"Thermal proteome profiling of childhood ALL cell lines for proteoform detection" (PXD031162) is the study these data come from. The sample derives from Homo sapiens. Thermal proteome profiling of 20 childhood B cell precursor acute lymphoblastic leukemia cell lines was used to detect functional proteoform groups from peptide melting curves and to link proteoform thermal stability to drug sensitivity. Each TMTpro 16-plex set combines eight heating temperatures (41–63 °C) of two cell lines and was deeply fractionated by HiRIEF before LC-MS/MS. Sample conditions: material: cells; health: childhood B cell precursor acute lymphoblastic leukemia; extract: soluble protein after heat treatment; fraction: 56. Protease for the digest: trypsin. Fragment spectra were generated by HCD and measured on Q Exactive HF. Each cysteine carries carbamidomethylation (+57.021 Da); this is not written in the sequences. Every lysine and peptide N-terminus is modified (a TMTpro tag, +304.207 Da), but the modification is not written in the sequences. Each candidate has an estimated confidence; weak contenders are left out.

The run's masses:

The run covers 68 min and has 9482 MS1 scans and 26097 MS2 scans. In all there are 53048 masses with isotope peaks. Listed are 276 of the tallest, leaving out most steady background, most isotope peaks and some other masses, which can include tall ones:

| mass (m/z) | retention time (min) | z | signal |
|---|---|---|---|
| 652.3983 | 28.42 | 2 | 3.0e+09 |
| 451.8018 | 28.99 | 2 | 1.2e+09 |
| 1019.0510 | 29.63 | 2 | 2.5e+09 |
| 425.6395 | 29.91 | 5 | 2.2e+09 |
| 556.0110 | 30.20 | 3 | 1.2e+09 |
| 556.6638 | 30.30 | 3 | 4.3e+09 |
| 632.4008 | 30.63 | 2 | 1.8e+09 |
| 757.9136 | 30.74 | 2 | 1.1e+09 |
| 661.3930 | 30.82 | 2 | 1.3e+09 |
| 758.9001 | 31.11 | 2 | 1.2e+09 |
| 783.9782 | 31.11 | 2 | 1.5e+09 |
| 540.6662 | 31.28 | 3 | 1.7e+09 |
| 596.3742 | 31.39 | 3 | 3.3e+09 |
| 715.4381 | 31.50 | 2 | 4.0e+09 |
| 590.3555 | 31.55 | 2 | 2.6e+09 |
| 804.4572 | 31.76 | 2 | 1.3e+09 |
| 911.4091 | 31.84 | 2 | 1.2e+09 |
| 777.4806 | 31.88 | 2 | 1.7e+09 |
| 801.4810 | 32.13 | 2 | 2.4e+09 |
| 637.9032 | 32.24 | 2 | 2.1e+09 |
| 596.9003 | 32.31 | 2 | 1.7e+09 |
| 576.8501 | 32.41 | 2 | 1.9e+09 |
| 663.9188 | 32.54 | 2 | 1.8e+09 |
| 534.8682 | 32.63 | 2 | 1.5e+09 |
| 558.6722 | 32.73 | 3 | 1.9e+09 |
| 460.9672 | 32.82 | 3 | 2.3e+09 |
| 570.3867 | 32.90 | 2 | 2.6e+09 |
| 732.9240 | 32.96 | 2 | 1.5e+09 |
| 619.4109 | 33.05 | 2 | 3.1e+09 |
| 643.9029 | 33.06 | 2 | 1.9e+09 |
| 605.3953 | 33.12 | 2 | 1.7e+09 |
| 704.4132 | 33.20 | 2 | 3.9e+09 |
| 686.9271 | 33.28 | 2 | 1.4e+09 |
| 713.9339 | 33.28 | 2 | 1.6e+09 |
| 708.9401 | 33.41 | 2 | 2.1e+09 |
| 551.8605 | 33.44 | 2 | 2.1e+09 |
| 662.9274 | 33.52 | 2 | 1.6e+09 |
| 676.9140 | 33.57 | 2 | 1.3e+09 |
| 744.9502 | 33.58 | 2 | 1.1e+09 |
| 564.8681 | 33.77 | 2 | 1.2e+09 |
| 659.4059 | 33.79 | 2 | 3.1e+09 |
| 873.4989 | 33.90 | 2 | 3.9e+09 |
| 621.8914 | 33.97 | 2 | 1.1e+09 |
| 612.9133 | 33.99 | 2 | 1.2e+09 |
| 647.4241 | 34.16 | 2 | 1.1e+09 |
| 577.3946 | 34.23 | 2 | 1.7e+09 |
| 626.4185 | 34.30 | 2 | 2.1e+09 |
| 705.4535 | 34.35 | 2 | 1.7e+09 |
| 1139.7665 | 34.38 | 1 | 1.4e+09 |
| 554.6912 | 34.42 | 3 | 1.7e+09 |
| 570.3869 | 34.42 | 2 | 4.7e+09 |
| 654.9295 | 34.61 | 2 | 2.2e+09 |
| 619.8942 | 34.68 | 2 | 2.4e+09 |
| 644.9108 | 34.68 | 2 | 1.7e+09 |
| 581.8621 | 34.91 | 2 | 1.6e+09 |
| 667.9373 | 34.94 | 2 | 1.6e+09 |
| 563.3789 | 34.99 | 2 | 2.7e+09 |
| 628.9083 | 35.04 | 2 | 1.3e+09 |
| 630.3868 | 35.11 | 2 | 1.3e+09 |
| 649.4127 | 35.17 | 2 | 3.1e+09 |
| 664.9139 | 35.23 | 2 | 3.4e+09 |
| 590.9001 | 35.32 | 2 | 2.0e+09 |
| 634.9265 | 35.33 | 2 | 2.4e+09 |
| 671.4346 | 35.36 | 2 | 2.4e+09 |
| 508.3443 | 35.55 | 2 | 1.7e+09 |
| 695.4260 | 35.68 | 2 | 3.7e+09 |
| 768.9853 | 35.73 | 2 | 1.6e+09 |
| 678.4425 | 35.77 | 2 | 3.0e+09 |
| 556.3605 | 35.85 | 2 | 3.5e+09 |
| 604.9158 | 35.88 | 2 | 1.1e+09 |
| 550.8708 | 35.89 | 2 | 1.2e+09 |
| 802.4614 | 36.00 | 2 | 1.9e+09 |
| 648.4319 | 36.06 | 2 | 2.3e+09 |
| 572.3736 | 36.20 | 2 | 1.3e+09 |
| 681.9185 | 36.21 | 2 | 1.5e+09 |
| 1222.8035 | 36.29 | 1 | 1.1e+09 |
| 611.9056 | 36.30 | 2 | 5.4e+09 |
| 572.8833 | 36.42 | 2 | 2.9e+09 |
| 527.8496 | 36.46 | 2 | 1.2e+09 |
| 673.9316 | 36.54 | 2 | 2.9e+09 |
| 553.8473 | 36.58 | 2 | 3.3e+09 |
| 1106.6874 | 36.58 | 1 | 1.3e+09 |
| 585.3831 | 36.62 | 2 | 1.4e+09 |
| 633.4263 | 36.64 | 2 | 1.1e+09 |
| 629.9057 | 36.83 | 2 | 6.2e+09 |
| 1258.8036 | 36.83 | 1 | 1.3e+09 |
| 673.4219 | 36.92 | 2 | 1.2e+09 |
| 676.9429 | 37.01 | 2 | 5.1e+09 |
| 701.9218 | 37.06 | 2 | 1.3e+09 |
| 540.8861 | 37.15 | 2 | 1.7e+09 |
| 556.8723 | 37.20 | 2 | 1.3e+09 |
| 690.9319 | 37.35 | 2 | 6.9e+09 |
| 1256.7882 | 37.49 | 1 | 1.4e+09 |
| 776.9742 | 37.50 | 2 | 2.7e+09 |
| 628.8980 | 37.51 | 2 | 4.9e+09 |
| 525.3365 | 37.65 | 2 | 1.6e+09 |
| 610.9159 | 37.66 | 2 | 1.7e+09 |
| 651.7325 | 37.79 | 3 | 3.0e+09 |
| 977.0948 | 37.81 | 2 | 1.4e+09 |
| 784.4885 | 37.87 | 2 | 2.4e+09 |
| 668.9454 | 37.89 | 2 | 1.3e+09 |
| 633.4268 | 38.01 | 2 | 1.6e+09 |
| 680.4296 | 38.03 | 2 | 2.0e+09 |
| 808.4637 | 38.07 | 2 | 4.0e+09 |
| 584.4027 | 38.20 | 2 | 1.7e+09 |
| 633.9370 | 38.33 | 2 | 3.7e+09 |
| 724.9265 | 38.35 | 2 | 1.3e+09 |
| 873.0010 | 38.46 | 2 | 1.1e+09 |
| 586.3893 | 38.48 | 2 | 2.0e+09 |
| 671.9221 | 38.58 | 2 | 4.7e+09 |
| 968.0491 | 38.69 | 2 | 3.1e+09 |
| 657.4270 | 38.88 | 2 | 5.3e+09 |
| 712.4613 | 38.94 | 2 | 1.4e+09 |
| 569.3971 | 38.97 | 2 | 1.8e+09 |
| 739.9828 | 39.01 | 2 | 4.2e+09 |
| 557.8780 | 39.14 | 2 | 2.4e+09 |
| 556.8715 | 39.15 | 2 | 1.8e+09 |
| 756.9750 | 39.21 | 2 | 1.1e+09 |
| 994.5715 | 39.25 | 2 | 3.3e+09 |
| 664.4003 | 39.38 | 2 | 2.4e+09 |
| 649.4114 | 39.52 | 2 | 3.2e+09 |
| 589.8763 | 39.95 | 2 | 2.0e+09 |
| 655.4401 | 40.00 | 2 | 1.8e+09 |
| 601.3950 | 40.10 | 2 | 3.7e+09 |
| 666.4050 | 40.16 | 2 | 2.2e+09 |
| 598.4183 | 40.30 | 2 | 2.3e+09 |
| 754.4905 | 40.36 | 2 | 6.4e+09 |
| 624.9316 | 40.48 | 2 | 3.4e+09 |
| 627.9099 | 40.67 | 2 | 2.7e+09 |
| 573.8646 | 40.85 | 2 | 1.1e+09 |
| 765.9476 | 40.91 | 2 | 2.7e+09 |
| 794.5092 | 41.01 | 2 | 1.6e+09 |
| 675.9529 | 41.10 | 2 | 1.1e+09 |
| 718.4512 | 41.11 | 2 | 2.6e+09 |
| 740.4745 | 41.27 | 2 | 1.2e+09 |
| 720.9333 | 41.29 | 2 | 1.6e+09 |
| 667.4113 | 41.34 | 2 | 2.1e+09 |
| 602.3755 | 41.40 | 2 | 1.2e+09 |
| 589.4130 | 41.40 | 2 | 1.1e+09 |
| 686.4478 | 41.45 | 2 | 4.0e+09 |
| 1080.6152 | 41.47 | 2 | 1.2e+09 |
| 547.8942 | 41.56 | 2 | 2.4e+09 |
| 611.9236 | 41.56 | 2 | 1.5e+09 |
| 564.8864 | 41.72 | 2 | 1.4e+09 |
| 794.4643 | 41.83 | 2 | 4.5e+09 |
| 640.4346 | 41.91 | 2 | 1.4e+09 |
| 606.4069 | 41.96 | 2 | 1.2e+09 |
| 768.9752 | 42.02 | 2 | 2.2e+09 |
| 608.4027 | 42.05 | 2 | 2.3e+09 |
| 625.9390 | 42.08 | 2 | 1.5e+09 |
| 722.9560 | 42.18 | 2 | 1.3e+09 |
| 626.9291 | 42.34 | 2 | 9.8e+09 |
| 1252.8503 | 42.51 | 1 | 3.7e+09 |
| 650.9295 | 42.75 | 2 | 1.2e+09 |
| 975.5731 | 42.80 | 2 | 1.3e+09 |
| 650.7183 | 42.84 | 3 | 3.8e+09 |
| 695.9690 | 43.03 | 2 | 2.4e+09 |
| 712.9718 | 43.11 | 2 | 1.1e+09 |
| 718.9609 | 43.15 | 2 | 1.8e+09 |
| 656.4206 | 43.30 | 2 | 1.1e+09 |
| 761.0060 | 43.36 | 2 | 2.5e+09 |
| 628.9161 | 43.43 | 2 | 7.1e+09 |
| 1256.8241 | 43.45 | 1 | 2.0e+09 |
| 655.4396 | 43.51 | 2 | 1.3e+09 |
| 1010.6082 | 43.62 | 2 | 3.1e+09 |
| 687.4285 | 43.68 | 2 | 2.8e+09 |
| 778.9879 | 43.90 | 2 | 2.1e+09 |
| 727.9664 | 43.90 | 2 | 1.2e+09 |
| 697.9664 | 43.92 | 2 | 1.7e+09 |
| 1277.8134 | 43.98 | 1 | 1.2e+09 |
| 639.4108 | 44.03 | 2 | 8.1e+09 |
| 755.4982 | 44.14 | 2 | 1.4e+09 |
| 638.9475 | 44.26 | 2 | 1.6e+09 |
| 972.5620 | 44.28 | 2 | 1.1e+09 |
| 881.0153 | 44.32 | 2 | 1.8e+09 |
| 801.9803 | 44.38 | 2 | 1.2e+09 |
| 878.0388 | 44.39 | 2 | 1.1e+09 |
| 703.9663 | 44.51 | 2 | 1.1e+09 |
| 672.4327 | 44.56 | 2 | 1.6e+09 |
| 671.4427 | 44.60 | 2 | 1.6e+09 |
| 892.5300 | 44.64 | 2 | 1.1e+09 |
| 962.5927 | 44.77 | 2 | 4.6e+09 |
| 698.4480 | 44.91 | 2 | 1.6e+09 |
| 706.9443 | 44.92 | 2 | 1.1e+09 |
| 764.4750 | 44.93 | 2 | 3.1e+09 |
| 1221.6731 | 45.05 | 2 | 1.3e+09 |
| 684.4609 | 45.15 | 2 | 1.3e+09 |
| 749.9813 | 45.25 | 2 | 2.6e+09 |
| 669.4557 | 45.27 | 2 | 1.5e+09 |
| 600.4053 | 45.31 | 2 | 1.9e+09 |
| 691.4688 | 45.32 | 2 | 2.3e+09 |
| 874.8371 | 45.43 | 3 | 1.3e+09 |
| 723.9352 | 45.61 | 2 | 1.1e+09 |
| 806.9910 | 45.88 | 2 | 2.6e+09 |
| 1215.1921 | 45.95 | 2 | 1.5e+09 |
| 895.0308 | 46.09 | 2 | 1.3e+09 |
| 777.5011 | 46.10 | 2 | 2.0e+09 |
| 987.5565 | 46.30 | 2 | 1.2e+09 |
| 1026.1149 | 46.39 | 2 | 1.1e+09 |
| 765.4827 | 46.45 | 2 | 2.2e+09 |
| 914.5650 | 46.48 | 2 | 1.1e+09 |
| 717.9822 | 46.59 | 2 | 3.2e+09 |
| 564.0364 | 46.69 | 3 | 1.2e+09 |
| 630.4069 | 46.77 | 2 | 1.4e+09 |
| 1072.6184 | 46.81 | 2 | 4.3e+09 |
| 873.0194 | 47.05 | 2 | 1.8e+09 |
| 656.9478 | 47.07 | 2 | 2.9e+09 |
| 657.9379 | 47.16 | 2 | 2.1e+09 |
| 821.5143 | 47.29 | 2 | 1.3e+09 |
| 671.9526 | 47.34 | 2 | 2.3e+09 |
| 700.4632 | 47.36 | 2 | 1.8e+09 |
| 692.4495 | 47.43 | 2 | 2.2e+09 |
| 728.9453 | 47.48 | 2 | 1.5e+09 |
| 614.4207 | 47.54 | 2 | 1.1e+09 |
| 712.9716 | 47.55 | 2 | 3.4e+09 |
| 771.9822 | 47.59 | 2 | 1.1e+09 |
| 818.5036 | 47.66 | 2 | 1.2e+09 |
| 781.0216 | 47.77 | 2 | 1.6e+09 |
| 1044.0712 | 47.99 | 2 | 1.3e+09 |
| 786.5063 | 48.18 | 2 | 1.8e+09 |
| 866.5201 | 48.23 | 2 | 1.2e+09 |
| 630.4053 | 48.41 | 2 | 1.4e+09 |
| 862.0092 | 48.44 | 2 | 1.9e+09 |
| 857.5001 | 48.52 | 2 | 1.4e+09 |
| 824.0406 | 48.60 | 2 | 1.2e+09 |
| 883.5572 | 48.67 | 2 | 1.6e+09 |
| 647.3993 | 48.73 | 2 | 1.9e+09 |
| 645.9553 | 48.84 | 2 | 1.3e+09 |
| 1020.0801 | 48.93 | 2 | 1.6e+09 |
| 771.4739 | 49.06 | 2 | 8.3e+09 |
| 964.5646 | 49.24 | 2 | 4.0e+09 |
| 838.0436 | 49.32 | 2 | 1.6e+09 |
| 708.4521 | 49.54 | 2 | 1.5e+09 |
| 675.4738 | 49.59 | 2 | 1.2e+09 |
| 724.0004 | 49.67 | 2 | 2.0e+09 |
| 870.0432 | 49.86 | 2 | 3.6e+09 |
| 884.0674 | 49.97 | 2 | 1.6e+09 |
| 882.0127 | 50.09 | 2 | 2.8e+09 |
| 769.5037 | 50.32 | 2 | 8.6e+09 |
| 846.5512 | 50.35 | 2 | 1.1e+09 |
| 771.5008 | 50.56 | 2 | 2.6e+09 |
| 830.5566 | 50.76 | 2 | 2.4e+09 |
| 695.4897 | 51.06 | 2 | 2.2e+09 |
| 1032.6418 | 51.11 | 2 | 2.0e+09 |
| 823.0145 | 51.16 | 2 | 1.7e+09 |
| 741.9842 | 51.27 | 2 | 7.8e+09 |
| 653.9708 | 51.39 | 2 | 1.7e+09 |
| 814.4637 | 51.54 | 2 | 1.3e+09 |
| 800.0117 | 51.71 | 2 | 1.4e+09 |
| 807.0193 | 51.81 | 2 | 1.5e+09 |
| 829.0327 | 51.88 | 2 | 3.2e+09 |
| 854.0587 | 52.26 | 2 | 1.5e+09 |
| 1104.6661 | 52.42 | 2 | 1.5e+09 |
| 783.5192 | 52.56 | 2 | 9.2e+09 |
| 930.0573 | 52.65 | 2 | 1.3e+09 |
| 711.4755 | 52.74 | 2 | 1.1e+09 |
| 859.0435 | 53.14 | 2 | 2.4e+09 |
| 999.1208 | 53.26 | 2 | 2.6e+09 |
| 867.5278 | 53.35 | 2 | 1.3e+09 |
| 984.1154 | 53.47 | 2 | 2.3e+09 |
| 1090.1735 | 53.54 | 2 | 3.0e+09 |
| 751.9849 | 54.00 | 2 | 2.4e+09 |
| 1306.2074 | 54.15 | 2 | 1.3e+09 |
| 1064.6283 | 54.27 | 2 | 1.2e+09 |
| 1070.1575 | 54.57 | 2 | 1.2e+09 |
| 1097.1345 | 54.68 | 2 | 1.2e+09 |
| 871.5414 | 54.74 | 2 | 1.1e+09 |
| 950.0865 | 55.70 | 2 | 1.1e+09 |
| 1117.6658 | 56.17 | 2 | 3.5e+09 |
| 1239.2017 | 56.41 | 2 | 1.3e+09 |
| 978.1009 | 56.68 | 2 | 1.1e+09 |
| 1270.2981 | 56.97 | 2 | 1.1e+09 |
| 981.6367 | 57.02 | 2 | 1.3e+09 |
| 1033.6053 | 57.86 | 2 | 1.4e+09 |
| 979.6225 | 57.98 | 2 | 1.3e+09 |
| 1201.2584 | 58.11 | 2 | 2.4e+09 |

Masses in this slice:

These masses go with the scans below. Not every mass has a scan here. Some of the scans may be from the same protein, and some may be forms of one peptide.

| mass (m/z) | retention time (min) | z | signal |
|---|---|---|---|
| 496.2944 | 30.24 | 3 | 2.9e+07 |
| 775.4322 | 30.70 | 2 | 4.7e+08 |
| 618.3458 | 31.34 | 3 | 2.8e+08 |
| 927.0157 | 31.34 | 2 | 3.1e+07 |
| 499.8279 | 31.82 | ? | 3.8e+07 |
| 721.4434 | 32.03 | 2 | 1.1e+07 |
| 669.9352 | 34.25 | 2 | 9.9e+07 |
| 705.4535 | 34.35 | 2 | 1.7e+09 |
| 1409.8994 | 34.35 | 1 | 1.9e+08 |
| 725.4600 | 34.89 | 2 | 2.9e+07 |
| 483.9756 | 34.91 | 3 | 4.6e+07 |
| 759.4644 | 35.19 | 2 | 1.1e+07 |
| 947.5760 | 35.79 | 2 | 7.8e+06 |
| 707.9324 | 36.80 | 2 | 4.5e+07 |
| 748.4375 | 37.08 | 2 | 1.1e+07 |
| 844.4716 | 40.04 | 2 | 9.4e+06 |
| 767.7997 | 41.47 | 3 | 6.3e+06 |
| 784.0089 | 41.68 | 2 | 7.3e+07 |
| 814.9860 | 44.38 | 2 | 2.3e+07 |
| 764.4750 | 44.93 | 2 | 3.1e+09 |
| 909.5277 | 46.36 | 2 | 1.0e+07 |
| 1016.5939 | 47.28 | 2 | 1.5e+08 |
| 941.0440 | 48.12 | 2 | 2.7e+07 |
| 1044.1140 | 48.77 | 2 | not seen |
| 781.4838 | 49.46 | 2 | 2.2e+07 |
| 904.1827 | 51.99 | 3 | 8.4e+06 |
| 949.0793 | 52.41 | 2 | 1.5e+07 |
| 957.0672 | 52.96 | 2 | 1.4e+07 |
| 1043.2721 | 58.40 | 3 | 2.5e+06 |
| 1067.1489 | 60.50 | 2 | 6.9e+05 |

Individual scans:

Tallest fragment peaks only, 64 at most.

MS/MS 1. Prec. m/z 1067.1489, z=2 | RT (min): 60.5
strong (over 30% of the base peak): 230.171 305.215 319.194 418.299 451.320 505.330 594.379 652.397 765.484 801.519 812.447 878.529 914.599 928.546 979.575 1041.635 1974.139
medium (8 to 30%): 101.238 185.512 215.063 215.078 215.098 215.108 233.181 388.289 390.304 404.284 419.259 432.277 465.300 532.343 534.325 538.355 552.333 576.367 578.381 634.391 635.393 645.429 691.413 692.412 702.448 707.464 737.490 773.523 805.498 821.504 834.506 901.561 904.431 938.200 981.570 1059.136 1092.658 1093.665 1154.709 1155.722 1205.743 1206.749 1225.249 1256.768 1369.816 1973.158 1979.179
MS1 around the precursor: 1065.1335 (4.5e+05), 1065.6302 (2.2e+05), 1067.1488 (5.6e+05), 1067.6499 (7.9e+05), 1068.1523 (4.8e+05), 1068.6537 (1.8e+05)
Explained peaks:
451.32 → y1 +K
594.38 → y2 +E(me)
707.46 → y3 +L
821.50 → y4 +N
878.53 → y5 +G
979.58 → y6 +T
1092.66 → y7 +I
1205.74 → y8 +L
418.30 → b1 +L
505.33 → b2 +S
652.40 → b3 +F
765.48 → b4 +L
928.55 → b5 +Y
1041.64 → b6 +L
1154.71 → b7 +I
576.37 → y2-18
634.39 → b3-18
390.30 → a1
737.49 → a4
305.22 → intact tag
1093.67 → y7 13C
1155.72 → b7 13C
Ranked matches: {"LSFLYLITGNLE(me)K": 0.90}
Source protein: Coatomer subunit alpha (COPA, P53621)

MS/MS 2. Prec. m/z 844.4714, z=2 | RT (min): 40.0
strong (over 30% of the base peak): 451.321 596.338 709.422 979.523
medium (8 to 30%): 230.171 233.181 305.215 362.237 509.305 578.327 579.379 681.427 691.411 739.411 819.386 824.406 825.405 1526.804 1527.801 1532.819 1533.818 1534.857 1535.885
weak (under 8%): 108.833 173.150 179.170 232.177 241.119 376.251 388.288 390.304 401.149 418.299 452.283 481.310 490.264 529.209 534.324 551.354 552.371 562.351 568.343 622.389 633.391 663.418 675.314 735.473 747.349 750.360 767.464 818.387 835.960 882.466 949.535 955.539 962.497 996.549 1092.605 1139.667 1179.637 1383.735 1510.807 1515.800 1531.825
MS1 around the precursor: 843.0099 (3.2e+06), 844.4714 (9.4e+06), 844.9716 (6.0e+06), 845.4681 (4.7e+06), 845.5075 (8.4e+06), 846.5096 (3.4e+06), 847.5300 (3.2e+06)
Explained peaks:
451.32 → y1 +K
579.38 → y2 +Q
739.41 → y3 +C
882.47 → y4 +E(me)
979.52 → y5 +P
490.26 → y5^2
1092.61 → y6 +I
1179.64 → y7 +S
362.24 → b1 +G
509.31 → b2 +F
596.34 → b3 +S
709.42 → b4 +I
949.54 → b6 +PE(me)
562.35 → y2-17
962.50 → y5-17
578.33 → b3-18
691.41 → b4-18
481.31 → a2
568.34 → a3
681.43 → a4
835.96 → precursor-17^2
241.12 → int PE(me)
401.15 → int PE(me)C
529.21 → int PE(me)CQ
305.22 → intact tag
Ranked matches: {"GFSIPE(me)CQK": 0.90}
Source protein: Citrate synthase, mitochondrial (CS, O75390)

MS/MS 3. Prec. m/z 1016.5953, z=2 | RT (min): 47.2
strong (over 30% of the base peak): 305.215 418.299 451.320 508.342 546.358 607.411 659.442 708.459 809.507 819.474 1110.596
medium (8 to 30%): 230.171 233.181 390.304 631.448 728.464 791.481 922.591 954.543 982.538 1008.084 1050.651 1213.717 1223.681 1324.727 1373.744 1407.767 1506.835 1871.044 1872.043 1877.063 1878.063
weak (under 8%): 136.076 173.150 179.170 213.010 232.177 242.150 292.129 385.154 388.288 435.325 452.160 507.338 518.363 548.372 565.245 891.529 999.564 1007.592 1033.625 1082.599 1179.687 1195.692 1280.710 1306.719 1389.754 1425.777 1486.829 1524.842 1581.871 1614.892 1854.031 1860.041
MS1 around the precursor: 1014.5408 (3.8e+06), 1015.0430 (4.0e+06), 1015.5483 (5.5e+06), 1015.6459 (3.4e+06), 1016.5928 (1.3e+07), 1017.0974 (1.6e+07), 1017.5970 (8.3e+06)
Explained peaks:
451.32 → y1 +K
508.34 → y2 +G
607.41 → y3 +V
708.46 → y4 +T
809.51 → y5 +T
922.59 → y6 +L
1050.65 → y7 +Q
1213.72 → y8 +Y
1373.74 → y9 +C
1486.83 → y10 +L
1614.89 → y11 +Q
418.30 → b1 +L
546.36 → b2 +Q
659.44 → b3 +L
819.47 → b4 +C
982.54 → b5 +Y
1110.60 → b6 +Q
1223.68 → b7 +L
1324.73 → b8 +T
1425.78 → b9 +T
1524.84 → b10 +V
1581.87 → b11 +G
1033.63 → y7-17
1306.72 → b8-18
1407.77 → b9-18
1506.84 → b10-18
390.30 → a1
518.36 → a2
631.45 → a3
791.48 → a4
954.54 → a5
1082.60 → a6
1195.69 → a7
1007.59 → precursor-18^2
1008.08 → precursor-17^2
242.15 → int QL
292.13 → int YQ
452.16 → int CYQ
565.25 → int QLCY
136.08 → Imm-Y
305.22 → intact tag
Ranked matches: {"LQLCYQLTTVGK": 0.99}
Source protein: Coatomer subunit alpha (COPA, P53621)

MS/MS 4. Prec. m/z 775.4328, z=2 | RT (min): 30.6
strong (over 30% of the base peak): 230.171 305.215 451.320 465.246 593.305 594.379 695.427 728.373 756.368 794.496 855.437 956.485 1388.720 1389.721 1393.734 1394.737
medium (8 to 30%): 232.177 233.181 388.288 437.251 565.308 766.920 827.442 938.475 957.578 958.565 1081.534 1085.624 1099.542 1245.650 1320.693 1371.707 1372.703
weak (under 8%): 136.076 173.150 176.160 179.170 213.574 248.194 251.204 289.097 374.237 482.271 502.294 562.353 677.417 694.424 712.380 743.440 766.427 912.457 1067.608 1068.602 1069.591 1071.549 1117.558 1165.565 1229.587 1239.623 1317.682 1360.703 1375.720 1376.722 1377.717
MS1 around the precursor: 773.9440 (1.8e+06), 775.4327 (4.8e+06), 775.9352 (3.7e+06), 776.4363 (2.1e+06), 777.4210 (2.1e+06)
Explained peaks:
451.32 → y1 +K
594.38 → y2 +E(me)
695.43 → y3 +T
794.50 → y4 +V
1085.62 → y6 +QY
465.25 → b1 +C
593.31 → b2 +Q
756.37 → b3 +Y
855.44 → b4 +V
956.49 → b5 +T
1099.54 → b6 +E(me)
677.42 → y3-18
1067.61 → y6-18
938.48 → b5-18
1081.53 → b6-18
437.25 → a1
565.31 → a2
728.37 → a3
827.44 → a4
1071.55 → a6
766.43 → precursor-18^2
766.92 → precursor-17^2
136.08 → Imm-Y
305.22 → intact tag
Ranked matches: {"CQYVTE(me)K": 0.90}
Source protein: Fructose-bisphosphate aldolase A (ALDOA, P04075) (or a close relative)

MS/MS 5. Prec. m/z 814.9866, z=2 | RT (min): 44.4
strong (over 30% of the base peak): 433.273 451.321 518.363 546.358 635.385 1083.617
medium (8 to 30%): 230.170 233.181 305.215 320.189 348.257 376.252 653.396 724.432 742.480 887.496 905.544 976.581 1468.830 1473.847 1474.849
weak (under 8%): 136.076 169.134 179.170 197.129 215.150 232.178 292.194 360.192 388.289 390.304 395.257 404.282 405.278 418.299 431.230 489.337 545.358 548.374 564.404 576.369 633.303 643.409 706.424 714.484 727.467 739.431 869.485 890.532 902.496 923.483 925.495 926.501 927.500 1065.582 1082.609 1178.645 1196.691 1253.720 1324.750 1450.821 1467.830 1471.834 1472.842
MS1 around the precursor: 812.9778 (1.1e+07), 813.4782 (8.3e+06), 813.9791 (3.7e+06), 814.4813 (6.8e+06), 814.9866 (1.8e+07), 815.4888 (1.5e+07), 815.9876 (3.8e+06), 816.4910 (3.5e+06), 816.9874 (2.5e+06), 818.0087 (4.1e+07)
Explained peaks:
451.32 → y1 +K
564.40 → y2 +L
727.47 → y3 +Y
890.53 → y4 +Y
418.30 → b1 +I
489.34 → b2 +A
576.37 → b3 +S
739.43 → b4 +Y
902.50 → b5 +Y
1178.65 → b7 +YL
390.30 → a1
548.37 → a3
136.08 → Imm-Y
305.22 → intact tag
Ranked matches: {"IASYYYLK": 0.90}
Source protein: Activating signal cointegrator 1 complex subunit 3 (ASCC3, Q8N3C0)

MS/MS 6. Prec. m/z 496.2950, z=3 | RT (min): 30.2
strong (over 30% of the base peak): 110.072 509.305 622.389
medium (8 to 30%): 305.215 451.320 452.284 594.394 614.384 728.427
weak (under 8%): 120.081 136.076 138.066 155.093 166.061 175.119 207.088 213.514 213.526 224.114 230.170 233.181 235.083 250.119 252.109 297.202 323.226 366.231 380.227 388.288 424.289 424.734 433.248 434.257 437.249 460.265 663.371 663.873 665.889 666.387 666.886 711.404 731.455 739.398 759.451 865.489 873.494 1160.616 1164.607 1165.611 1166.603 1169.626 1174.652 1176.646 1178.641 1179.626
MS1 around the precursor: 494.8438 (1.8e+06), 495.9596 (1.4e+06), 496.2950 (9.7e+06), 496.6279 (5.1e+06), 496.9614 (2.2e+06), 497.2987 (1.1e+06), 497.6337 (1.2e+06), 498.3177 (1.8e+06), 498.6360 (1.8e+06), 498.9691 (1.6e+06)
Explained peaks:
451.32 → y1 +K
614.38 → y2 +Y
728.43 → y3 +N
865.49 → y4 +H
433.25 → y4^2
452.28 → b1 +F
509.31 → b2 +G
622.39 → b3 +I
759.45 → b4 +H
380.23 → b4^2
873.49 → b5 +N
437.25 → b5^2
711.40 → y3-17
424.73 → y4-17^2
424.29 → a1
594.39 → a3
731.46 → a4
224.11 → int HN-28
252.11 → int HN
110.07 → Imm-H
120.08 → Imm-F
136.08 → Imm-Y
305.22 → intact tag
Ranked matches: {"FGIHNYK": 0.99}
Source protein: Protein kinase C epsilon type (PRKCE, Q02156)

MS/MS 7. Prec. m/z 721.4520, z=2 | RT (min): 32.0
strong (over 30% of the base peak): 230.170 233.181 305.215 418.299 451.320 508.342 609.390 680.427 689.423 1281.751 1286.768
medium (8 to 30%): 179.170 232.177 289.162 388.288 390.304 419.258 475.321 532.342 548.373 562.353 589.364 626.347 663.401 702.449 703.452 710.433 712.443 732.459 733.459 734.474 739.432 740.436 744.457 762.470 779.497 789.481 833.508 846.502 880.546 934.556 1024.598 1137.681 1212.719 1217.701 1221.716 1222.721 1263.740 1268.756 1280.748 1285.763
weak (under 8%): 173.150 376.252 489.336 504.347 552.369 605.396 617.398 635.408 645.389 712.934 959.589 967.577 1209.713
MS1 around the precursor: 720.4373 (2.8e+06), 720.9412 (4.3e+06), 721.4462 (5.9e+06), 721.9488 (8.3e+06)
Explained peaks:
451.32 → y1 +K
508.34 → y2 +G
609.39 → y3 +T
680.43 → y4 +A
779.50 → y5 +V
880.55 → y6 +T
967.58 → y7 +S
1024.60 → y8 +G
418.30 → b1 +L
475.32 → b2 +G
562.35 → b3 +S
663.40 → b4 +T
762.47 → b5 +V
833.51 → b6 +A
934.56 → b7 +T
645.39 → b4-18
744.46 → b5-18
390.30 → a1
635.41 → a4
734.47 → a5
712.44 → precursor-18^2
712.93 → precursor-17^2
305.22 → intact tag
Ranked matches: {"LGSTVATGK": 0.99}
Source protein: U3 small nucleolar RNA-associated protein 4 homolog (UTP4, Q969X6)

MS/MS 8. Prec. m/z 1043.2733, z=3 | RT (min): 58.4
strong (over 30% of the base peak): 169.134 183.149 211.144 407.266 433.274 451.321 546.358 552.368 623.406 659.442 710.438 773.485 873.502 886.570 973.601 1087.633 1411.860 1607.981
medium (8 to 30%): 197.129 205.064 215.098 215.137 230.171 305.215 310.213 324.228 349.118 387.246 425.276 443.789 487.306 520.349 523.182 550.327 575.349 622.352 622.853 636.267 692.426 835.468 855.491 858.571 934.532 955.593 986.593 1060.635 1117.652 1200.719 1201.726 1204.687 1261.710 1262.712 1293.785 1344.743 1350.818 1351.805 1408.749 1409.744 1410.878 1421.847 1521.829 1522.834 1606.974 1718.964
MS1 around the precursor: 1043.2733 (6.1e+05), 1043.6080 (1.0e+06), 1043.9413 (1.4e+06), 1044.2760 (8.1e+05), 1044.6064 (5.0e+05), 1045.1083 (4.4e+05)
Explained peaks:
451.32 → y1 +K
552.37 → y2 +T
623.41 → y3 +A
710.44 → y4 +S
873.50 → y5 +Y
986.59 → y6 +I
1087.63 → y7 +T
1200.72 → y8 +L
1606.97 → y12
433.27 → b2 +GA
546.36 → b3 +I
659.44 → b4 +L
773.49 → b5 +N
886.57 → b6 +I
973.60 → b7 +S
1060.64 → b8 +S
1117.65 → b9 +G
1204.69 → b10 +S
1261.71 → b11 +G
1408.75 → b12 +M(ox)
1521.83 → b13 +L
692.43 → y4-18
855.49 → y5-18
955.59 → b7-18
1344.74 → b12-64
858.57 → a6
169.13 → int PV-28
183.15 → int LP-28
197.13 → int PV
205.06 → int GM(ox)
211.14 → int LP
215.14 → int LT
310.21 → int LPV
324.23 → int PLL
349.12 → int GSGM(ox)
407.27 → int LPVP
425.28 → int PLLT
520.35 → int PVPLL
305.22 → intact tag
1201.73 → y8 13C
1262.71 → b11 13C
1409.74 → b12 13C
1522.83 → b13 13C
Ranked matches: {"GAILNISSGSGM(ox)LPVPLLTIYSATK": 0.99}
Source protein: Very-long-chain 3-oxoacyl-CoA reductase (HSD17B12, Q53GQ0)

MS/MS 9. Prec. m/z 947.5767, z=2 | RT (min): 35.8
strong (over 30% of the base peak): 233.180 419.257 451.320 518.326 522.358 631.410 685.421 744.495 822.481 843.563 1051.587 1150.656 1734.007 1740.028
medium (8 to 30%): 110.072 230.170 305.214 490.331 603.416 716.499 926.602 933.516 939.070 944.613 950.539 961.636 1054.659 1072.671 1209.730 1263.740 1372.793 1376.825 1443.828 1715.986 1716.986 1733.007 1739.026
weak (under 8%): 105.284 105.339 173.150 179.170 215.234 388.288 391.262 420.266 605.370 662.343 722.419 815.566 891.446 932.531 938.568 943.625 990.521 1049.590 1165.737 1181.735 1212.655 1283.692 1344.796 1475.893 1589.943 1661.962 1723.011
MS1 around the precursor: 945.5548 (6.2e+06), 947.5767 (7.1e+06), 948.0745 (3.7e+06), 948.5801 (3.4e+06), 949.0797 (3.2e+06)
Explained peaks:
451.32 → y1 +K
522.36 → y2 +A
685.42 → y3 +Y
822.48 → y4 +H
950.54 → y5 +Q
1051.59 → y6 +T
1150.66 → y7 +V
1263.74 → y8 +L
1376.83 → y9 +L
1475.89 → y10 +V
419.26 → b1 +N
518.33 → b2 +V
631.41 → b3 +L
744.50 → b4 +L
843.56 → b5 +V
944.61 → b6 +T
1072.67 → b7 +Q
1209.73 → b8 +H
605.37 → b8^2
1372.79 → b9 +Y
1443.83 → b10 +A
722.42 → b10^2
933.52 → y5-17
926.60 → b6-18
1054.66 → b7-18
391.26 → a1
490.33 → a2
603.42 → a3
716.50 → a4
815.57 → a5
1181.74 → a8
1344.80 → a9
938.57 → precursor-18^2
939.07 → precursor-17^2
110.07 → Imm-H
305.21 → intact tag
Ranked matches: {"NVLLVTQHYAK": 0.99}
Source protein: Tyrosine-protein kinase SYK (SYK, P43405)

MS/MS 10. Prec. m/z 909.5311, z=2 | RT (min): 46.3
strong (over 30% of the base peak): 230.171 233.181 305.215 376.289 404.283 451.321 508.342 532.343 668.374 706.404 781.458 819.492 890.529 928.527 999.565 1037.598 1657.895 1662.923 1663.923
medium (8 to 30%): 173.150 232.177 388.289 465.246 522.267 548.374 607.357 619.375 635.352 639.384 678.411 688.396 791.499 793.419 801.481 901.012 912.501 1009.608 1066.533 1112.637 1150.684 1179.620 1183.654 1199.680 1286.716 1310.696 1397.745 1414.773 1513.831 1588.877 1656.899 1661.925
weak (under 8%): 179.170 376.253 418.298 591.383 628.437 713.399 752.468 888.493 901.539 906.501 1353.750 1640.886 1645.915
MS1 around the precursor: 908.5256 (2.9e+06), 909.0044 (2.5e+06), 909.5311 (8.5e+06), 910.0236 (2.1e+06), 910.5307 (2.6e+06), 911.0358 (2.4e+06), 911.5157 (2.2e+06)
Explained peaks:
451.32 → y1 +K
508.34 → y2 +G
668.37 → y3 +C
781.46 → y4 +L
928.53 → y5 +F
999.57 → y6 +A
1199.68 → y8 +SI
1286.72 → y9 +S
1414.77 → y10 +Q
404.28 → b1 +V
532.34 → b2 +Q
619.38 → b3 +S
706.40 → b4 +S
819.49 → b5 +I
890.53 → b6 +A
1037.60 → b7 +F
1150.68 → b8 +L
635.35 → y9-17^2
1397.75 → y10-17
688.40 → b4-18
801.48 → b5-18
376.29 → a1
591.38 → a3
678.41 → a4
791.50 → a5
1009.61 → a7
901.01 → precursor-17^2
305.22 → intact tag
Ranked matches: {"VQSSIAFLCGK": 0.99}
Source protein: Cation-independent mannose-6-phosphate receptor (IGF2R, P11717)

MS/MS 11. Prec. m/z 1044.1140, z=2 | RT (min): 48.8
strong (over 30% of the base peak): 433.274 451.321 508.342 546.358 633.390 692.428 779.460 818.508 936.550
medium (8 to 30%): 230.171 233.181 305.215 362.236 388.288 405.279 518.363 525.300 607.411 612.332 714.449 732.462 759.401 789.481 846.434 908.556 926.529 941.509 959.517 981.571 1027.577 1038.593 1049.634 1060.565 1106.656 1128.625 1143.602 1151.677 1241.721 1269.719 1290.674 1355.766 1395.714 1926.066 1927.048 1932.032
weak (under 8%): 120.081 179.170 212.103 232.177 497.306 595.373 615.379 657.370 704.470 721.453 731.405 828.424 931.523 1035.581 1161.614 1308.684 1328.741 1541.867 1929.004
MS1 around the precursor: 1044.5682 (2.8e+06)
Explained peaks:
451.32 → y1 +K
508.34 → y2 +G
607.41 → y3 +V
721.45 → y4 +N
818.51 → y5 +P
981.57 → y6 +Y
1038.59 → y7 +G
1151.68 → y8 +I
1355.77 → y10 +GF
1541.87 → y12 +SV
433.27 → b1 +Q
546.36 → b2 +I
633.39 → b3 +S
732.46 → b4 +V
789.48 → b5 +G
936.55 → b6 +F
1049.63 → b7 +I
1106.66 → b8 +G
1269.72 → b9 +Y
615.38 → b3-18
714.45 → b4-18
405.28 → a1
518.36 → a2
908.56 → a6
1241.72 → a9
212.10 → int PN
120.08 → Imm-F
305.22 → intact tag
Ranked matches: {"QISVGFIGYPNVGK": 0.99}
Source protein: Nucleolar GTP-binding protein 2 (GNL2, Q13823)
Apparently also in the isolation window: GYSFSLTTFSPSGK, charge 2, m/z 1044.07; its peaks: b2 525.30, y3 595.37, b3 612.33, y4 692.43, b4 759.40, y5 779.46, b5 846.43, y6 926.53, b6 959.52, y7 1027.58, b7 1060.57, y8 1128.63, b8 1161.61, b9 1308.68, y10 1328.74, b10 1395.71

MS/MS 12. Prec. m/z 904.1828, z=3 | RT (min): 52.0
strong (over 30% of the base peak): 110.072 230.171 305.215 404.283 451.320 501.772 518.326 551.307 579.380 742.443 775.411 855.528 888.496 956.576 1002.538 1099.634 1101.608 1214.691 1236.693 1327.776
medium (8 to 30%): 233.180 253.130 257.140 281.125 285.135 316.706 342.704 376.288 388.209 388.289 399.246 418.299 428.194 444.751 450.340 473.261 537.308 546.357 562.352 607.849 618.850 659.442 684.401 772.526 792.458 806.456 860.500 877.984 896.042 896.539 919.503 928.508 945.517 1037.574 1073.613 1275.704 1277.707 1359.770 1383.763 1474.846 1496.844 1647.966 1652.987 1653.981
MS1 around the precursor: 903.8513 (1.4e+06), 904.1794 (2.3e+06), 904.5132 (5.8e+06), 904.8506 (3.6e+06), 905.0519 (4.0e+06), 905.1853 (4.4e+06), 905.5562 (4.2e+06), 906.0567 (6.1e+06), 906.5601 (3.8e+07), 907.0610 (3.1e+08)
Explained peaks:
451.32 → y1 +K
579.38 → y2 +Q
742.44 → y3 +Y
855.53 → y4 +L
956.58 → y5 +T
1099.63 → y6 +E(me)
1236.69 → y7 +H
618.85 → y7^2
1383.76 → y8 +F
1496.84 → y9 +L
404.28 → b1 +V
518.33 → b2 +N
775.41 → b4 +PC
888.50 → b5 +I
945.52 → b6 +G
1002.54 → b7 +G
1101.61 → b8 +V
1214.69 → b9 +I
1327.78 → b10 +L
1474.85 → b11 +F
806.46 → b12^2 +H
877.98 → b13^2 +E(me)
928.51 → b14^2 +T
562.35 → y2-17
919.50 → b14-18^2
376.29 → a1
860.50 → a5
1073.61 → a8
253.13 → int HE(me)-28
257.14 → int FH-28
281.13 → int HE(me)
285.14 → int FH
428.19 → int FHE(me)
110.07 → Imm-H
305.22 → intact tag
Ranked matches: {"VNPCIGGVILFHE(me)TLYQK": 0.90}
Source protein: Fructose-bisphosphate aldolase A (ALDOA, P04075)

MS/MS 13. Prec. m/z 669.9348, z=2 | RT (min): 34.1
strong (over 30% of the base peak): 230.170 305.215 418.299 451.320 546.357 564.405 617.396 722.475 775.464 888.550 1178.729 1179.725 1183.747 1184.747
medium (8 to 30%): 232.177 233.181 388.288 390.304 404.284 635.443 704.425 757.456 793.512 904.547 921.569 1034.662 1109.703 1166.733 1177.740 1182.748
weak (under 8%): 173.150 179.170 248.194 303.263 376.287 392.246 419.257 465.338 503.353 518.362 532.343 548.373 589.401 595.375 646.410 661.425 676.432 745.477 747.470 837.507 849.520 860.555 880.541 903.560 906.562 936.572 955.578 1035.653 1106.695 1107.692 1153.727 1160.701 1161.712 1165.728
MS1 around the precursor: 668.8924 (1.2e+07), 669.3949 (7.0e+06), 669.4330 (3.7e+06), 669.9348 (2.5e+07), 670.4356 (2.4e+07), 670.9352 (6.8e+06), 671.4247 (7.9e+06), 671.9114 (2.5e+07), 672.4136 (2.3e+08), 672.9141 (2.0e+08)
Explained peaks:
451.32 → y1 +K
564.41 → y2 +L
635.44 → y3 +A
722.48 → y4 +S
793.51 → y5 +A
921.57 → y6 +Q
418.30 → b1 +L
546.36 → b2 +Q
617.40 → b3 +A
704.43 → b4 +S
775.46 → b5 +A
888.55 → b6 +L
903.56 → y6-18
904.55 → y6-17
757.46 → b5-18
390.30 → a1
518.36 → a2
589.40 → a3
676.43 → a4
747.47 → a5
860.56 → a6
661.43 → precursor-17^2
305.22 → intact tag
Ranked matches: {"LQASALK": 0.99}
Source protein: Fructose-bisphosphate aldolase A (ALDOA, P04075)

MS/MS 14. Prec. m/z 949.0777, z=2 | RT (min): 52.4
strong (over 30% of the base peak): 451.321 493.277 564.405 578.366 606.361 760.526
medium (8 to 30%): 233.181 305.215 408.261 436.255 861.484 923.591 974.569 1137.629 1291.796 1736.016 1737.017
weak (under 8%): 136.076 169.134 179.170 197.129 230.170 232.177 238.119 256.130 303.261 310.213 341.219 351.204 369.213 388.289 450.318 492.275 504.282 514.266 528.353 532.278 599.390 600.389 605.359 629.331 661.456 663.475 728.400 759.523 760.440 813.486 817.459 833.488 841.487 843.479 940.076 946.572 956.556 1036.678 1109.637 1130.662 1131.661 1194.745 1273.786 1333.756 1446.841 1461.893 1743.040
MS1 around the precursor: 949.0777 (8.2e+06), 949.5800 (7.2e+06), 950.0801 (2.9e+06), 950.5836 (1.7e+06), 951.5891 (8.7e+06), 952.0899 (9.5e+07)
Explained peaks:
451.32 → y1 +K
564.41 → y2 +I
663.48 → y3 +V
760.53 → y4 +P
923.59 → y5 +Y
1036.68 → y6 +L
1194.75 → y8 +GT
1291.80 → y9 +P
1461.89 → y11 +GL
436.26 → b1 +M
493.28 → b2 +G
606.36 → b3 +L
760.44 → b5 +PG
861.48 → b6 +T
974.57 → b7 +L
1137.63 → b8 +Y
1333.76 → b10 +PV
1446.84 → b11 +I
1273.79 → y9-18
843.48 → b6-18
956.56 → b7-18
408.26 → a1
578.37 → a3
833.49 → a6
946.57 → a7
1109.64 → a8
940.08 → precursor-18^2
169.13 → int PV-28
197.13 → int PV
238.12 → int PGT-18
256.13 → int PGT
310.21 → int PVI
369.21 → int LPGT
532.28 → int PGTLY
629.33 → int PGTLYP
136.08 → Imm-Y
305.22 → intact tag
Ranked matches: {"MGLPGTLYPVIK": 0.99}
Source protein: DNA-binding protein Ikaros (IKZF1, Q13422)

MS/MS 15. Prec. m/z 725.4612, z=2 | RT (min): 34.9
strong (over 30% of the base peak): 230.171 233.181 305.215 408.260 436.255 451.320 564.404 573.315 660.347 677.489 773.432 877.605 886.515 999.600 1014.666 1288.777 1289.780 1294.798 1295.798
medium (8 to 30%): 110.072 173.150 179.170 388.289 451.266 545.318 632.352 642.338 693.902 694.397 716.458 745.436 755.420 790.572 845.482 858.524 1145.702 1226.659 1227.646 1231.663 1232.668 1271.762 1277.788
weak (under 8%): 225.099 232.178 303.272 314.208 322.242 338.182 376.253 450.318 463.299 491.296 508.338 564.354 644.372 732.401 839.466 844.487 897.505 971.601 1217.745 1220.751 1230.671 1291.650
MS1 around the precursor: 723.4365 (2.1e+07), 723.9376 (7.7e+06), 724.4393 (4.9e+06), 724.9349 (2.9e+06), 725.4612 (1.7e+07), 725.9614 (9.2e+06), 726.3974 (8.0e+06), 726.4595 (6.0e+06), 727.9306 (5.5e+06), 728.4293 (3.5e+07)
Explained peaks:
451.32 → y1 +K
564.40 → y2 +I
677.49 → y3 +L
790.57 → y4 +L
877.61 → y5 +S
1014.67 → y6 +H
436.26 → b1 +M
573.32 → b2 +H
660.35 → b3 +S
773.43 → b4 +L
886.52 → b5 +L
999.60 → b6 +I
642.34 → b3-18
755.42 → b4-18
491.30 → b6-18^2
408.26 → a1
545.32 → a2
632.35 → a3
745.44 → a4
858.52 → a5
971.60 → a6
716.46 → precursor-18^2
225.10 → int HS
314.21 → int SLL
338.18 → int HSL
451.27 → int HSLL
110.07 → Imm-H
305.22 → intact tag
Ranked matches: {"MHSLLIK": 0.99}
Source protein: Coatomer subunit alpha (COPA, P53621)

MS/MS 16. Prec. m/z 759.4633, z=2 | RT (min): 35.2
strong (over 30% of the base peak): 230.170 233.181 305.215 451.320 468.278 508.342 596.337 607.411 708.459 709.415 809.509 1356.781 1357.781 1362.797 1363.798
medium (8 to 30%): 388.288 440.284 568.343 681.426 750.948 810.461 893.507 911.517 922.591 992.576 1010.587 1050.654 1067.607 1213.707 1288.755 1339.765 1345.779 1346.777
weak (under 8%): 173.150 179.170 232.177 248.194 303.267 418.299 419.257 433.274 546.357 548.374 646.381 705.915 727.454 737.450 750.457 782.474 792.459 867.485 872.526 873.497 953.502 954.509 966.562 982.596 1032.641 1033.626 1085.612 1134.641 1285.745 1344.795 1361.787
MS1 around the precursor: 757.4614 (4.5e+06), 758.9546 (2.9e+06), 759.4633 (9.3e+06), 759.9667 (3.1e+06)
Relative to scan 3, the neutral mass is about 514.26 Da lighter. Recurring here: that scan's y1, y2, y3, y4, y5, y6 and y7. Moved by the same mass: that scan's b5 to 468.28 (b1 here), b6 to 596.34 (b2 here), b7 to 709.42 (b3 here), b9 to 911.52 (b5 here), b10 to 1010.59 (b6 here).
Explained peaks:
451.32 → y1 +K
508.34 → y2 +G
607.41 → y3 +V
708.46 → y4 +T
809.51 → y5 +T
922.59 → y6 +L
1050.65 → y7 +Q
468.28 → b1 +Y
596.34 → b2 +Q
709.42 → b3 +L
911.52 → b5 +TT
1010.59 → b6 +V
1067.61 → b7 +G
1032.64 → y7-18
1033.63 → y7-17
792.46 → b4-18
893.51 → b5-18
992.58 → b6-18
440.28 → a1
568.34 → a2
681.43 → a3
982.60 → a6
750.46 → precursor-18^2
750.95 → precursor-17^2
305.22 → intact tag
Ranked matches: {"YQLTTVGK": 0.99}
Source protein: Coatomer subunit alpha (COPA, P53621)

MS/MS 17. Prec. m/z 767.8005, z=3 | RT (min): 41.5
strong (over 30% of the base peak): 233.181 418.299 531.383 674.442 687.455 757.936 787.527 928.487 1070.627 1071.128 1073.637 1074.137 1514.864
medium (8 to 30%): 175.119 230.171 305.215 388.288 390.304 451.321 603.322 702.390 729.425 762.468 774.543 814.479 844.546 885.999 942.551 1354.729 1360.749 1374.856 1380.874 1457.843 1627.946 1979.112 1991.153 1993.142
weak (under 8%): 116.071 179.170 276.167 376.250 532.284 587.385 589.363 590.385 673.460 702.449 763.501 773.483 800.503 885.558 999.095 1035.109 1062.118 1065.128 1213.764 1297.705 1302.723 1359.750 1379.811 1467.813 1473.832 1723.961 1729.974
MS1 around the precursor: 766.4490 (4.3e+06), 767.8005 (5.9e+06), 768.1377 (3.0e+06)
Explained peaks:
175.12 → y1 +R
276.17 → y2 +T
532.28 → y4 +QQ
603.32 → y5 +A
702.39 → y6 +V
928.49 → y8 +PE
1457.84 → y10 +PK
729.43 → y10^2
1514.86 → y11 +G
757.94 → y11^2
1627.95 → y12 +L
814.48 → y12^2
886.00 → y13^2 +E(me)
942.55 → y14^2 +L
418.30 → b1 +L
531.38 → b2 +L
674.44 → b3 +E(me)
787.53 → b4 +L
844.55 → b5 +G
687.46 → b7^2 +PK
800.50 → b9^2 +PE
885.56 → b11^2 +VA
390.30 → a1
587.39 → int GPK
305.22 → intact tag
Ranked matches: {"LLE(me)LGPKPEVAQQTR": 0.90}
Source protein: Coatomer subunit alpha (COPA, P53621)

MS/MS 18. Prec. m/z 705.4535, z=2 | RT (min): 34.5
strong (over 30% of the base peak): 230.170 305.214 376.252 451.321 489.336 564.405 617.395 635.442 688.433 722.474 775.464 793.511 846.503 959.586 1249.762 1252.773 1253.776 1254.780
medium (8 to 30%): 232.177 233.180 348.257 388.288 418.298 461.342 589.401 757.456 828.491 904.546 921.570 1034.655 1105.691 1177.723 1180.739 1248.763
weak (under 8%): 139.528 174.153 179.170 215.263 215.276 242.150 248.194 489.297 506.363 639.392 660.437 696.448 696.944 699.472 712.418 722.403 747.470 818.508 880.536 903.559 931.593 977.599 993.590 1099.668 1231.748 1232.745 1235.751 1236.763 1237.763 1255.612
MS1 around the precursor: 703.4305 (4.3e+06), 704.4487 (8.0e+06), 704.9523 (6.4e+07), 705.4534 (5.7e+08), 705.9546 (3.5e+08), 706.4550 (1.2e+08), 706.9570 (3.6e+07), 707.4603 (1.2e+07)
Against scan 13, the neutral mass is about 71.04 Da heavier. The peaks in common include that scan's y1, y2, y3, y4, y5 and y6. Shifted by that mass: that scan's b1 to 489.34 (b2 here), b2 to 617.40 (b3 here), b3 to 688.43 (b4 here), b4 to 775.46 (b5 here), b5 to 846.50 (b6 here).
Explained peaks:
451.32 → y1 +K
564.41 → y2 +L
635.44 → y3 +A
722.47 → y4 +S
793.51 → y5 +A
921.57 → y6 +Q
1034.66 → y7 +L
376.25 → b1 +A
489.34 → b2 +L
617.40 → b3 +Q
688.43 → b4 +A
775.46 → b5 +S
846.50 → b6 +A
959.59 → b7 +L
903.56 → y6-18
904.55 → y6-17
757.46 → b5-18
828.49 → b6-18
348.26 → a1
461.34 → a2
589.40 → a3
660.44 → a4
747.47 → a5
818.51 → a6
931.59 → a7
696.45 → precursor-18^2
696.94 → precursor-17^2
242.15 → int LQ
305.21 → intact tag
Ranked matches: {"ALQASALK": 0.99}
Source protein: Fructose-bisphosphate aldolase A (ALDOA, P04075)

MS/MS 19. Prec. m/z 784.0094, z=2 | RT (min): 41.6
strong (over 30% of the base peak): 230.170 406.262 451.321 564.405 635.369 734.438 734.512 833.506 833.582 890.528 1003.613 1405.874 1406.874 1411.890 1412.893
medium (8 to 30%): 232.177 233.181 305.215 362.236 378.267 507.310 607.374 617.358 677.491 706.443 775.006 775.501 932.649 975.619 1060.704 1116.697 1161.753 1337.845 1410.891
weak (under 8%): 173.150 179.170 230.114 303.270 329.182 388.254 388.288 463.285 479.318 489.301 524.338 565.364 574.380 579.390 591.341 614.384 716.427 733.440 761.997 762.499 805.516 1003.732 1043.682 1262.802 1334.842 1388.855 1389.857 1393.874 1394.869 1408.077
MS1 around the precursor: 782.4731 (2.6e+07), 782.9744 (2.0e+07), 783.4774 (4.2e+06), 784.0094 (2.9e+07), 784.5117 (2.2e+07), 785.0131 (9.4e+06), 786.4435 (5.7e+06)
Explained peaks:
451.32 → y1 +K
564.41 → y2 +L
677.49 → y3 +I
734.51 → y4 +G
833.58 → y5 +V
932.65 → y6 +V
1060.70 → y7 +Q
1161.75 → y8 +T
406.26 → b1 +T
507.31 → b2 +T
635.37 → b3 +Q
734.44 → b4 +V
833.51 → b5 +V
890.53 → b6 +G
1003.61 → b7 +I
1116.70 → b8 +L
1043.68 → y7-17
489.30 → b2-18
617.36 → b3-18
716.43 → b4-18
378.27 → a1
479.32 → a2
607.37 → a3
706.44 → a4
805.52 → a5
975.62 → a7
775.01 → precursor-18^2
775.50 → precursor-17^2
230.11 → int TQ
329.18 → int TQV
305.22 → intact tag
Ranked matches: {"TTQVVGILK": 0.99}
Source protein: F-actin-capping protein subunit alpha-2 (CAPZA2, P47755)

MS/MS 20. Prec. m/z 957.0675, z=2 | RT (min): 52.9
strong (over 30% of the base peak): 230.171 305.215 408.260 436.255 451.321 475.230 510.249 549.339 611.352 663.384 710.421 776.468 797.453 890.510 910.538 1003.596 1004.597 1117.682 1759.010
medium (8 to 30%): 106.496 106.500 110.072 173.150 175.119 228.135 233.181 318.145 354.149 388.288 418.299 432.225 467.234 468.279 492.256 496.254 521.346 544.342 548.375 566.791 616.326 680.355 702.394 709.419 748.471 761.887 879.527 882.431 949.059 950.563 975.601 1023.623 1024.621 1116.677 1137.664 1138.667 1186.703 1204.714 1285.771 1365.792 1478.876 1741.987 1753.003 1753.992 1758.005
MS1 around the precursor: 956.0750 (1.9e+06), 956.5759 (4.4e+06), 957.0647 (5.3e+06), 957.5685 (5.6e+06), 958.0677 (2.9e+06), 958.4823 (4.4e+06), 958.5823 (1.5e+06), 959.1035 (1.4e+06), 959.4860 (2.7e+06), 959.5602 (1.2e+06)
Explained peaks:
451.32 → y1 +K
611.35 → y2 +C
710.42 → y3 +V
797.45 → y4 +S
910.54 → y5 +L
1023.62 → y6 +I
1137.66 → y7 +N
436.26 → b1 +M
549.34 → b2 +I
663.38 → b3 +N
776.47 → b4 +I
890.51 → b5 +N
1003.60 → b6 +I
1116.68 → b7 +L
408.26 → a1
521.35 → a2
748.47 → a4
975.60 → a6
228.14 → int IN
305.22 → intact tag
1004.60 → b6 13C
1024.62 → y6 13C
1138.67 → y7 13C
Ranked matches: {"MININILSVCK": 0.99}
Source protein: Very-long-chain 3-oxoacyl-CoA reductase (HSD17B12, Q53GQ0)

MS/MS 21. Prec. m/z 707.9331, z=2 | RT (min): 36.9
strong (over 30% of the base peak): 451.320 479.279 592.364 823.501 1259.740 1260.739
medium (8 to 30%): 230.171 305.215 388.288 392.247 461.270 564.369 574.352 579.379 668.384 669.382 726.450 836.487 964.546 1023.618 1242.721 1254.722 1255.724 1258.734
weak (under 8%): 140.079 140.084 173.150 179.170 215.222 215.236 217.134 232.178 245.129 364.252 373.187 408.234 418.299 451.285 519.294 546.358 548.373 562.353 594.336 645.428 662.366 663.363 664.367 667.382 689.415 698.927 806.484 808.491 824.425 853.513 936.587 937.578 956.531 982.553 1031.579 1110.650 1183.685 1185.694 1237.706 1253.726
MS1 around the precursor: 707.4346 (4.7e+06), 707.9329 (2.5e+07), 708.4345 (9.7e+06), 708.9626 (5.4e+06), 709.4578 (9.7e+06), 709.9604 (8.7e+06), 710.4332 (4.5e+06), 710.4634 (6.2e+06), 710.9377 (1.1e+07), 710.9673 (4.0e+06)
Explained peaks:
451.32 → y1 +K
579.38 → y2 +Q
726.45 → y3 +F
823.50 → y4 +P
936.59 → y5 +L
1023.62 → y6 +S
392.25 → b1 +S
479.28 → b2 +S
592.36 → b3 +L
689.42 → b4 +P
836.49 → b5 +F
964.55 → b6 +Q
562.35 → y2-17
461.27 → b2-18
574.35 → b3-18
364.25 → a1
451.29 → a2
564.37 → a3
808.49 → a5
698.93 → precursor-18^2
217.13 → int PF-28
245.13 → int PF
373.19 → int PFQ
305.22 → intact tag
Ranked matches: {"SSLPFQK": 0.99}
Source protein: Nuclear transport factor 2 (NUTF2, P61970)

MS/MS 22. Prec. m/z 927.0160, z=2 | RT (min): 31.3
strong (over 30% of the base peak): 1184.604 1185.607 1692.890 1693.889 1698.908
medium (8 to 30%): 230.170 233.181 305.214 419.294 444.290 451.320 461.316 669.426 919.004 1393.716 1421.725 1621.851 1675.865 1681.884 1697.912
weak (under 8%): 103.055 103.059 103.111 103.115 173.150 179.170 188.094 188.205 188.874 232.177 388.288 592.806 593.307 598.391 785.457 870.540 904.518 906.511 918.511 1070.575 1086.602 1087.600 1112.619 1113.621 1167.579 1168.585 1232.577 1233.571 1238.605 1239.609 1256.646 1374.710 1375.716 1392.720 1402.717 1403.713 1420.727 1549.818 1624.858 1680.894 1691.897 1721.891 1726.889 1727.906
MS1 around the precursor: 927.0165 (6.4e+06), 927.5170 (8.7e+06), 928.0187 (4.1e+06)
Explained peaks:
451.32 → y1 +K
598.39 → y2 +F
669.43 → y3 +A
1392.72 → y10
461.32 → b1 +R
906.51 → b6
1184.60 → b8 +YD
592.81 → b8^2
1402.72 → b10 +AF
1374.71 → y10-18
1167.58 → b8-17
1238.61 → b9-17
918.51 → precursor-17^2
305.21 → intact tag
1168.59 → b8-17 13C
1239.61 → b9-17 13C
Ranked matches: {"RPGYGAYDAFK": 0.98}
Source protein: Eukaryotic translation initiation factor 2 subunit 1 (EIF2S1, P05198)

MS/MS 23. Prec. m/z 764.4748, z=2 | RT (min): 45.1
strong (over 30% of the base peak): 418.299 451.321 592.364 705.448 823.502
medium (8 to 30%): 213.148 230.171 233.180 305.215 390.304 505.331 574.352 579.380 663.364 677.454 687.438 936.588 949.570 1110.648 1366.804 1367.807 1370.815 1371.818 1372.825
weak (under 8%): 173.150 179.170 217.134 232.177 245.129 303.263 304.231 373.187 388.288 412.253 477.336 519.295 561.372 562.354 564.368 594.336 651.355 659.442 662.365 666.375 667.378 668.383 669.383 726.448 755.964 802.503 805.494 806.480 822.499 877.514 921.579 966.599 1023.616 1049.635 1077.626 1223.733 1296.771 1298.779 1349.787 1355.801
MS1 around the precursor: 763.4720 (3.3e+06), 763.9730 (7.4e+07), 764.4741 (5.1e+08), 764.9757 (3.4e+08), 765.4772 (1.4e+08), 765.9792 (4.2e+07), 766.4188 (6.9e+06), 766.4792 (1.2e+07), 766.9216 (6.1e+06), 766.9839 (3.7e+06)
Relative to scan 21, the neutral mass is about 113.08 Da heavier. Recurring here: that scan's y1, y2, y3, y4, y5 and y6. Shifted by that mass: that scan's b1 to 505.33 (b2 here), b2 to 592.36 (b3 here), b3 to 705.45 (b4 here), b4 to 802.50 (b5 here), b5 to 949.57 (b6 here).
Explained peaks:
451.32 → y1 +K
579.38 → y2 +Q
726.45 → y3 +F
823.50 → y4 +P
412.25 → y4^2
936.59 → y5 +L
1023.62 → y6 +S
1110.65 → y7 +S
418.30 → b1 +L
505.33 → b2 +S
592.36 → b3 +S
705.45 → b4 +L
802.50 → b5 +P
949.57 → b6 +F
1077.63 → b7 +Q
561.37 → y2-18
562.35 → y2-17
805.49 → y4-18
806.48 → y4-17
574.35 → b3-18
687.44 → b4-18
390.30 → a1
477.34 → a2
564.37 → a3
677.45 → a4
921.58 → a6
1049.64 → a7
755.96 → precursor-17^2
217.13 → int PF-28
245.13 → int PF
373.19 → int PFQ
305.22 → intact tag
Ranked matches: {"LSSLPFQK": 0.99}
Source protein: Nuclear transport factor 2 (NUTF2, P61970)

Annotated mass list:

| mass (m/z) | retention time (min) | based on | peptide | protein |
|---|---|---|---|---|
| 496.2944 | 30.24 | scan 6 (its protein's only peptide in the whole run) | FGIHNYK | PRKCE (rests on one peptide) |
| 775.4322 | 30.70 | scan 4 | CQYVTE(me)K | ALDOA (or a close relative) |
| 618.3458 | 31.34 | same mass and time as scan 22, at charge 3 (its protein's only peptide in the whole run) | RPGYGAYDAFK | EIF2S1 (rests on one peptide) |
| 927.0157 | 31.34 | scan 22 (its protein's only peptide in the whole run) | RPGYGAYDAFK | EIF2S1 (rests on one peptide) |
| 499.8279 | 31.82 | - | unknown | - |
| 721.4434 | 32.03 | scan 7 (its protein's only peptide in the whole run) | LGSTVATGK | UTP4 (rests on one peptide) |
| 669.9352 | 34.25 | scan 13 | LQASALK | ALDOA |
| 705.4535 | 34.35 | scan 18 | ALQASALK | ALDOA |
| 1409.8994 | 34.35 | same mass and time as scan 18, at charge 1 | ALQASALK | ALDOA |
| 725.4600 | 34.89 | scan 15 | MHSLLIK | COPA |
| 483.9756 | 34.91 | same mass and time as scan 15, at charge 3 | MHSLLIK | COPA |
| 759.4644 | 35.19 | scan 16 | YQLTTVGK | COPA |
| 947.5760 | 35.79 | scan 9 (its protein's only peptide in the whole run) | NVLLVTQHYAK | SYK (rests on one peptide) |
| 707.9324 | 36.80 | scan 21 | SSLPFQK | NUTF2 |
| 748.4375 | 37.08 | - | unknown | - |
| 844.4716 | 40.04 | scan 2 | GFSIPE(me)CQK | CS |
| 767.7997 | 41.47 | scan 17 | LLE(me)LGPKPEVAQQTR | COPA |
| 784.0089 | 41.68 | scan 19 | TTQVVGILK | CAPZA2 |
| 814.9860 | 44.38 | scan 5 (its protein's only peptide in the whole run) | IASYYYLK | ASCC3 (rests on one peptide) |
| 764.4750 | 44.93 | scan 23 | LSSLPFQK | NUTF2 |
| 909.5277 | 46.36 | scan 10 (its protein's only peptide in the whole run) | VQSSIAFLCGK | IGF2R (rests on one peptide) |
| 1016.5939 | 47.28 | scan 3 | LQLCYQLTTVGK | COPA |
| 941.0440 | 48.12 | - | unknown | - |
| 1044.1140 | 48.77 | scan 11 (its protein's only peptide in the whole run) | QISVGFIGYPNVGK | GNL2 (rests on one peptide) |
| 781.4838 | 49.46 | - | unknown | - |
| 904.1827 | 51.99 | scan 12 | VNPCIGGVILFHE(me)TLYQK | ALDOA |
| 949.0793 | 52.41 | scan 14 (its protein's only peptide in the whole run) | MGLPGTLYPVIK | IKZF1 (rests on one peptide) |
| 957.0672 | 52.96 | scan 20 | MININILSVCK | HSD17B12 |
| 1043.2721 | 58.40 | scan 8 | GAILNISSGSGM(ox)LPVPLLTIYSATK | HSD17B12 |
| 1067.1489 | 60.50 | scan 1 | LSFLYLITGNLE(me)K | COPA |

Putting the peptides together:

- Scans 1, 3, 15, 16 and 17: 5 peptides of Coatomer subunit alpha (COPA, P53621). These scans cover residues 432-438, 703-715, 1010-1021 and 1128-1142 of its 1224 residues.
- Scans 4, 12, 13 and 18: 4 peptides of Fructose-bisphosphate aldolase A (ALDOA, P04075). These scans cover residues 70-87, 202-208 and 305-312 of its 364 residues. 1 of the peptides could also come from a close relative.
- Scans 8 and 20: 2 peptides of Very-long-chain 3-oxoacyl-CoA reductase (HSD17B12, Q53GQ0). These scans cover residues 157-167 and 182-206 of its 312 residues.
- Scans 21 and 23: 2 peptides of Nuclear transport factor 2 (NUTF2, P61970). These scans cover residues 56-63 of its 127 residues.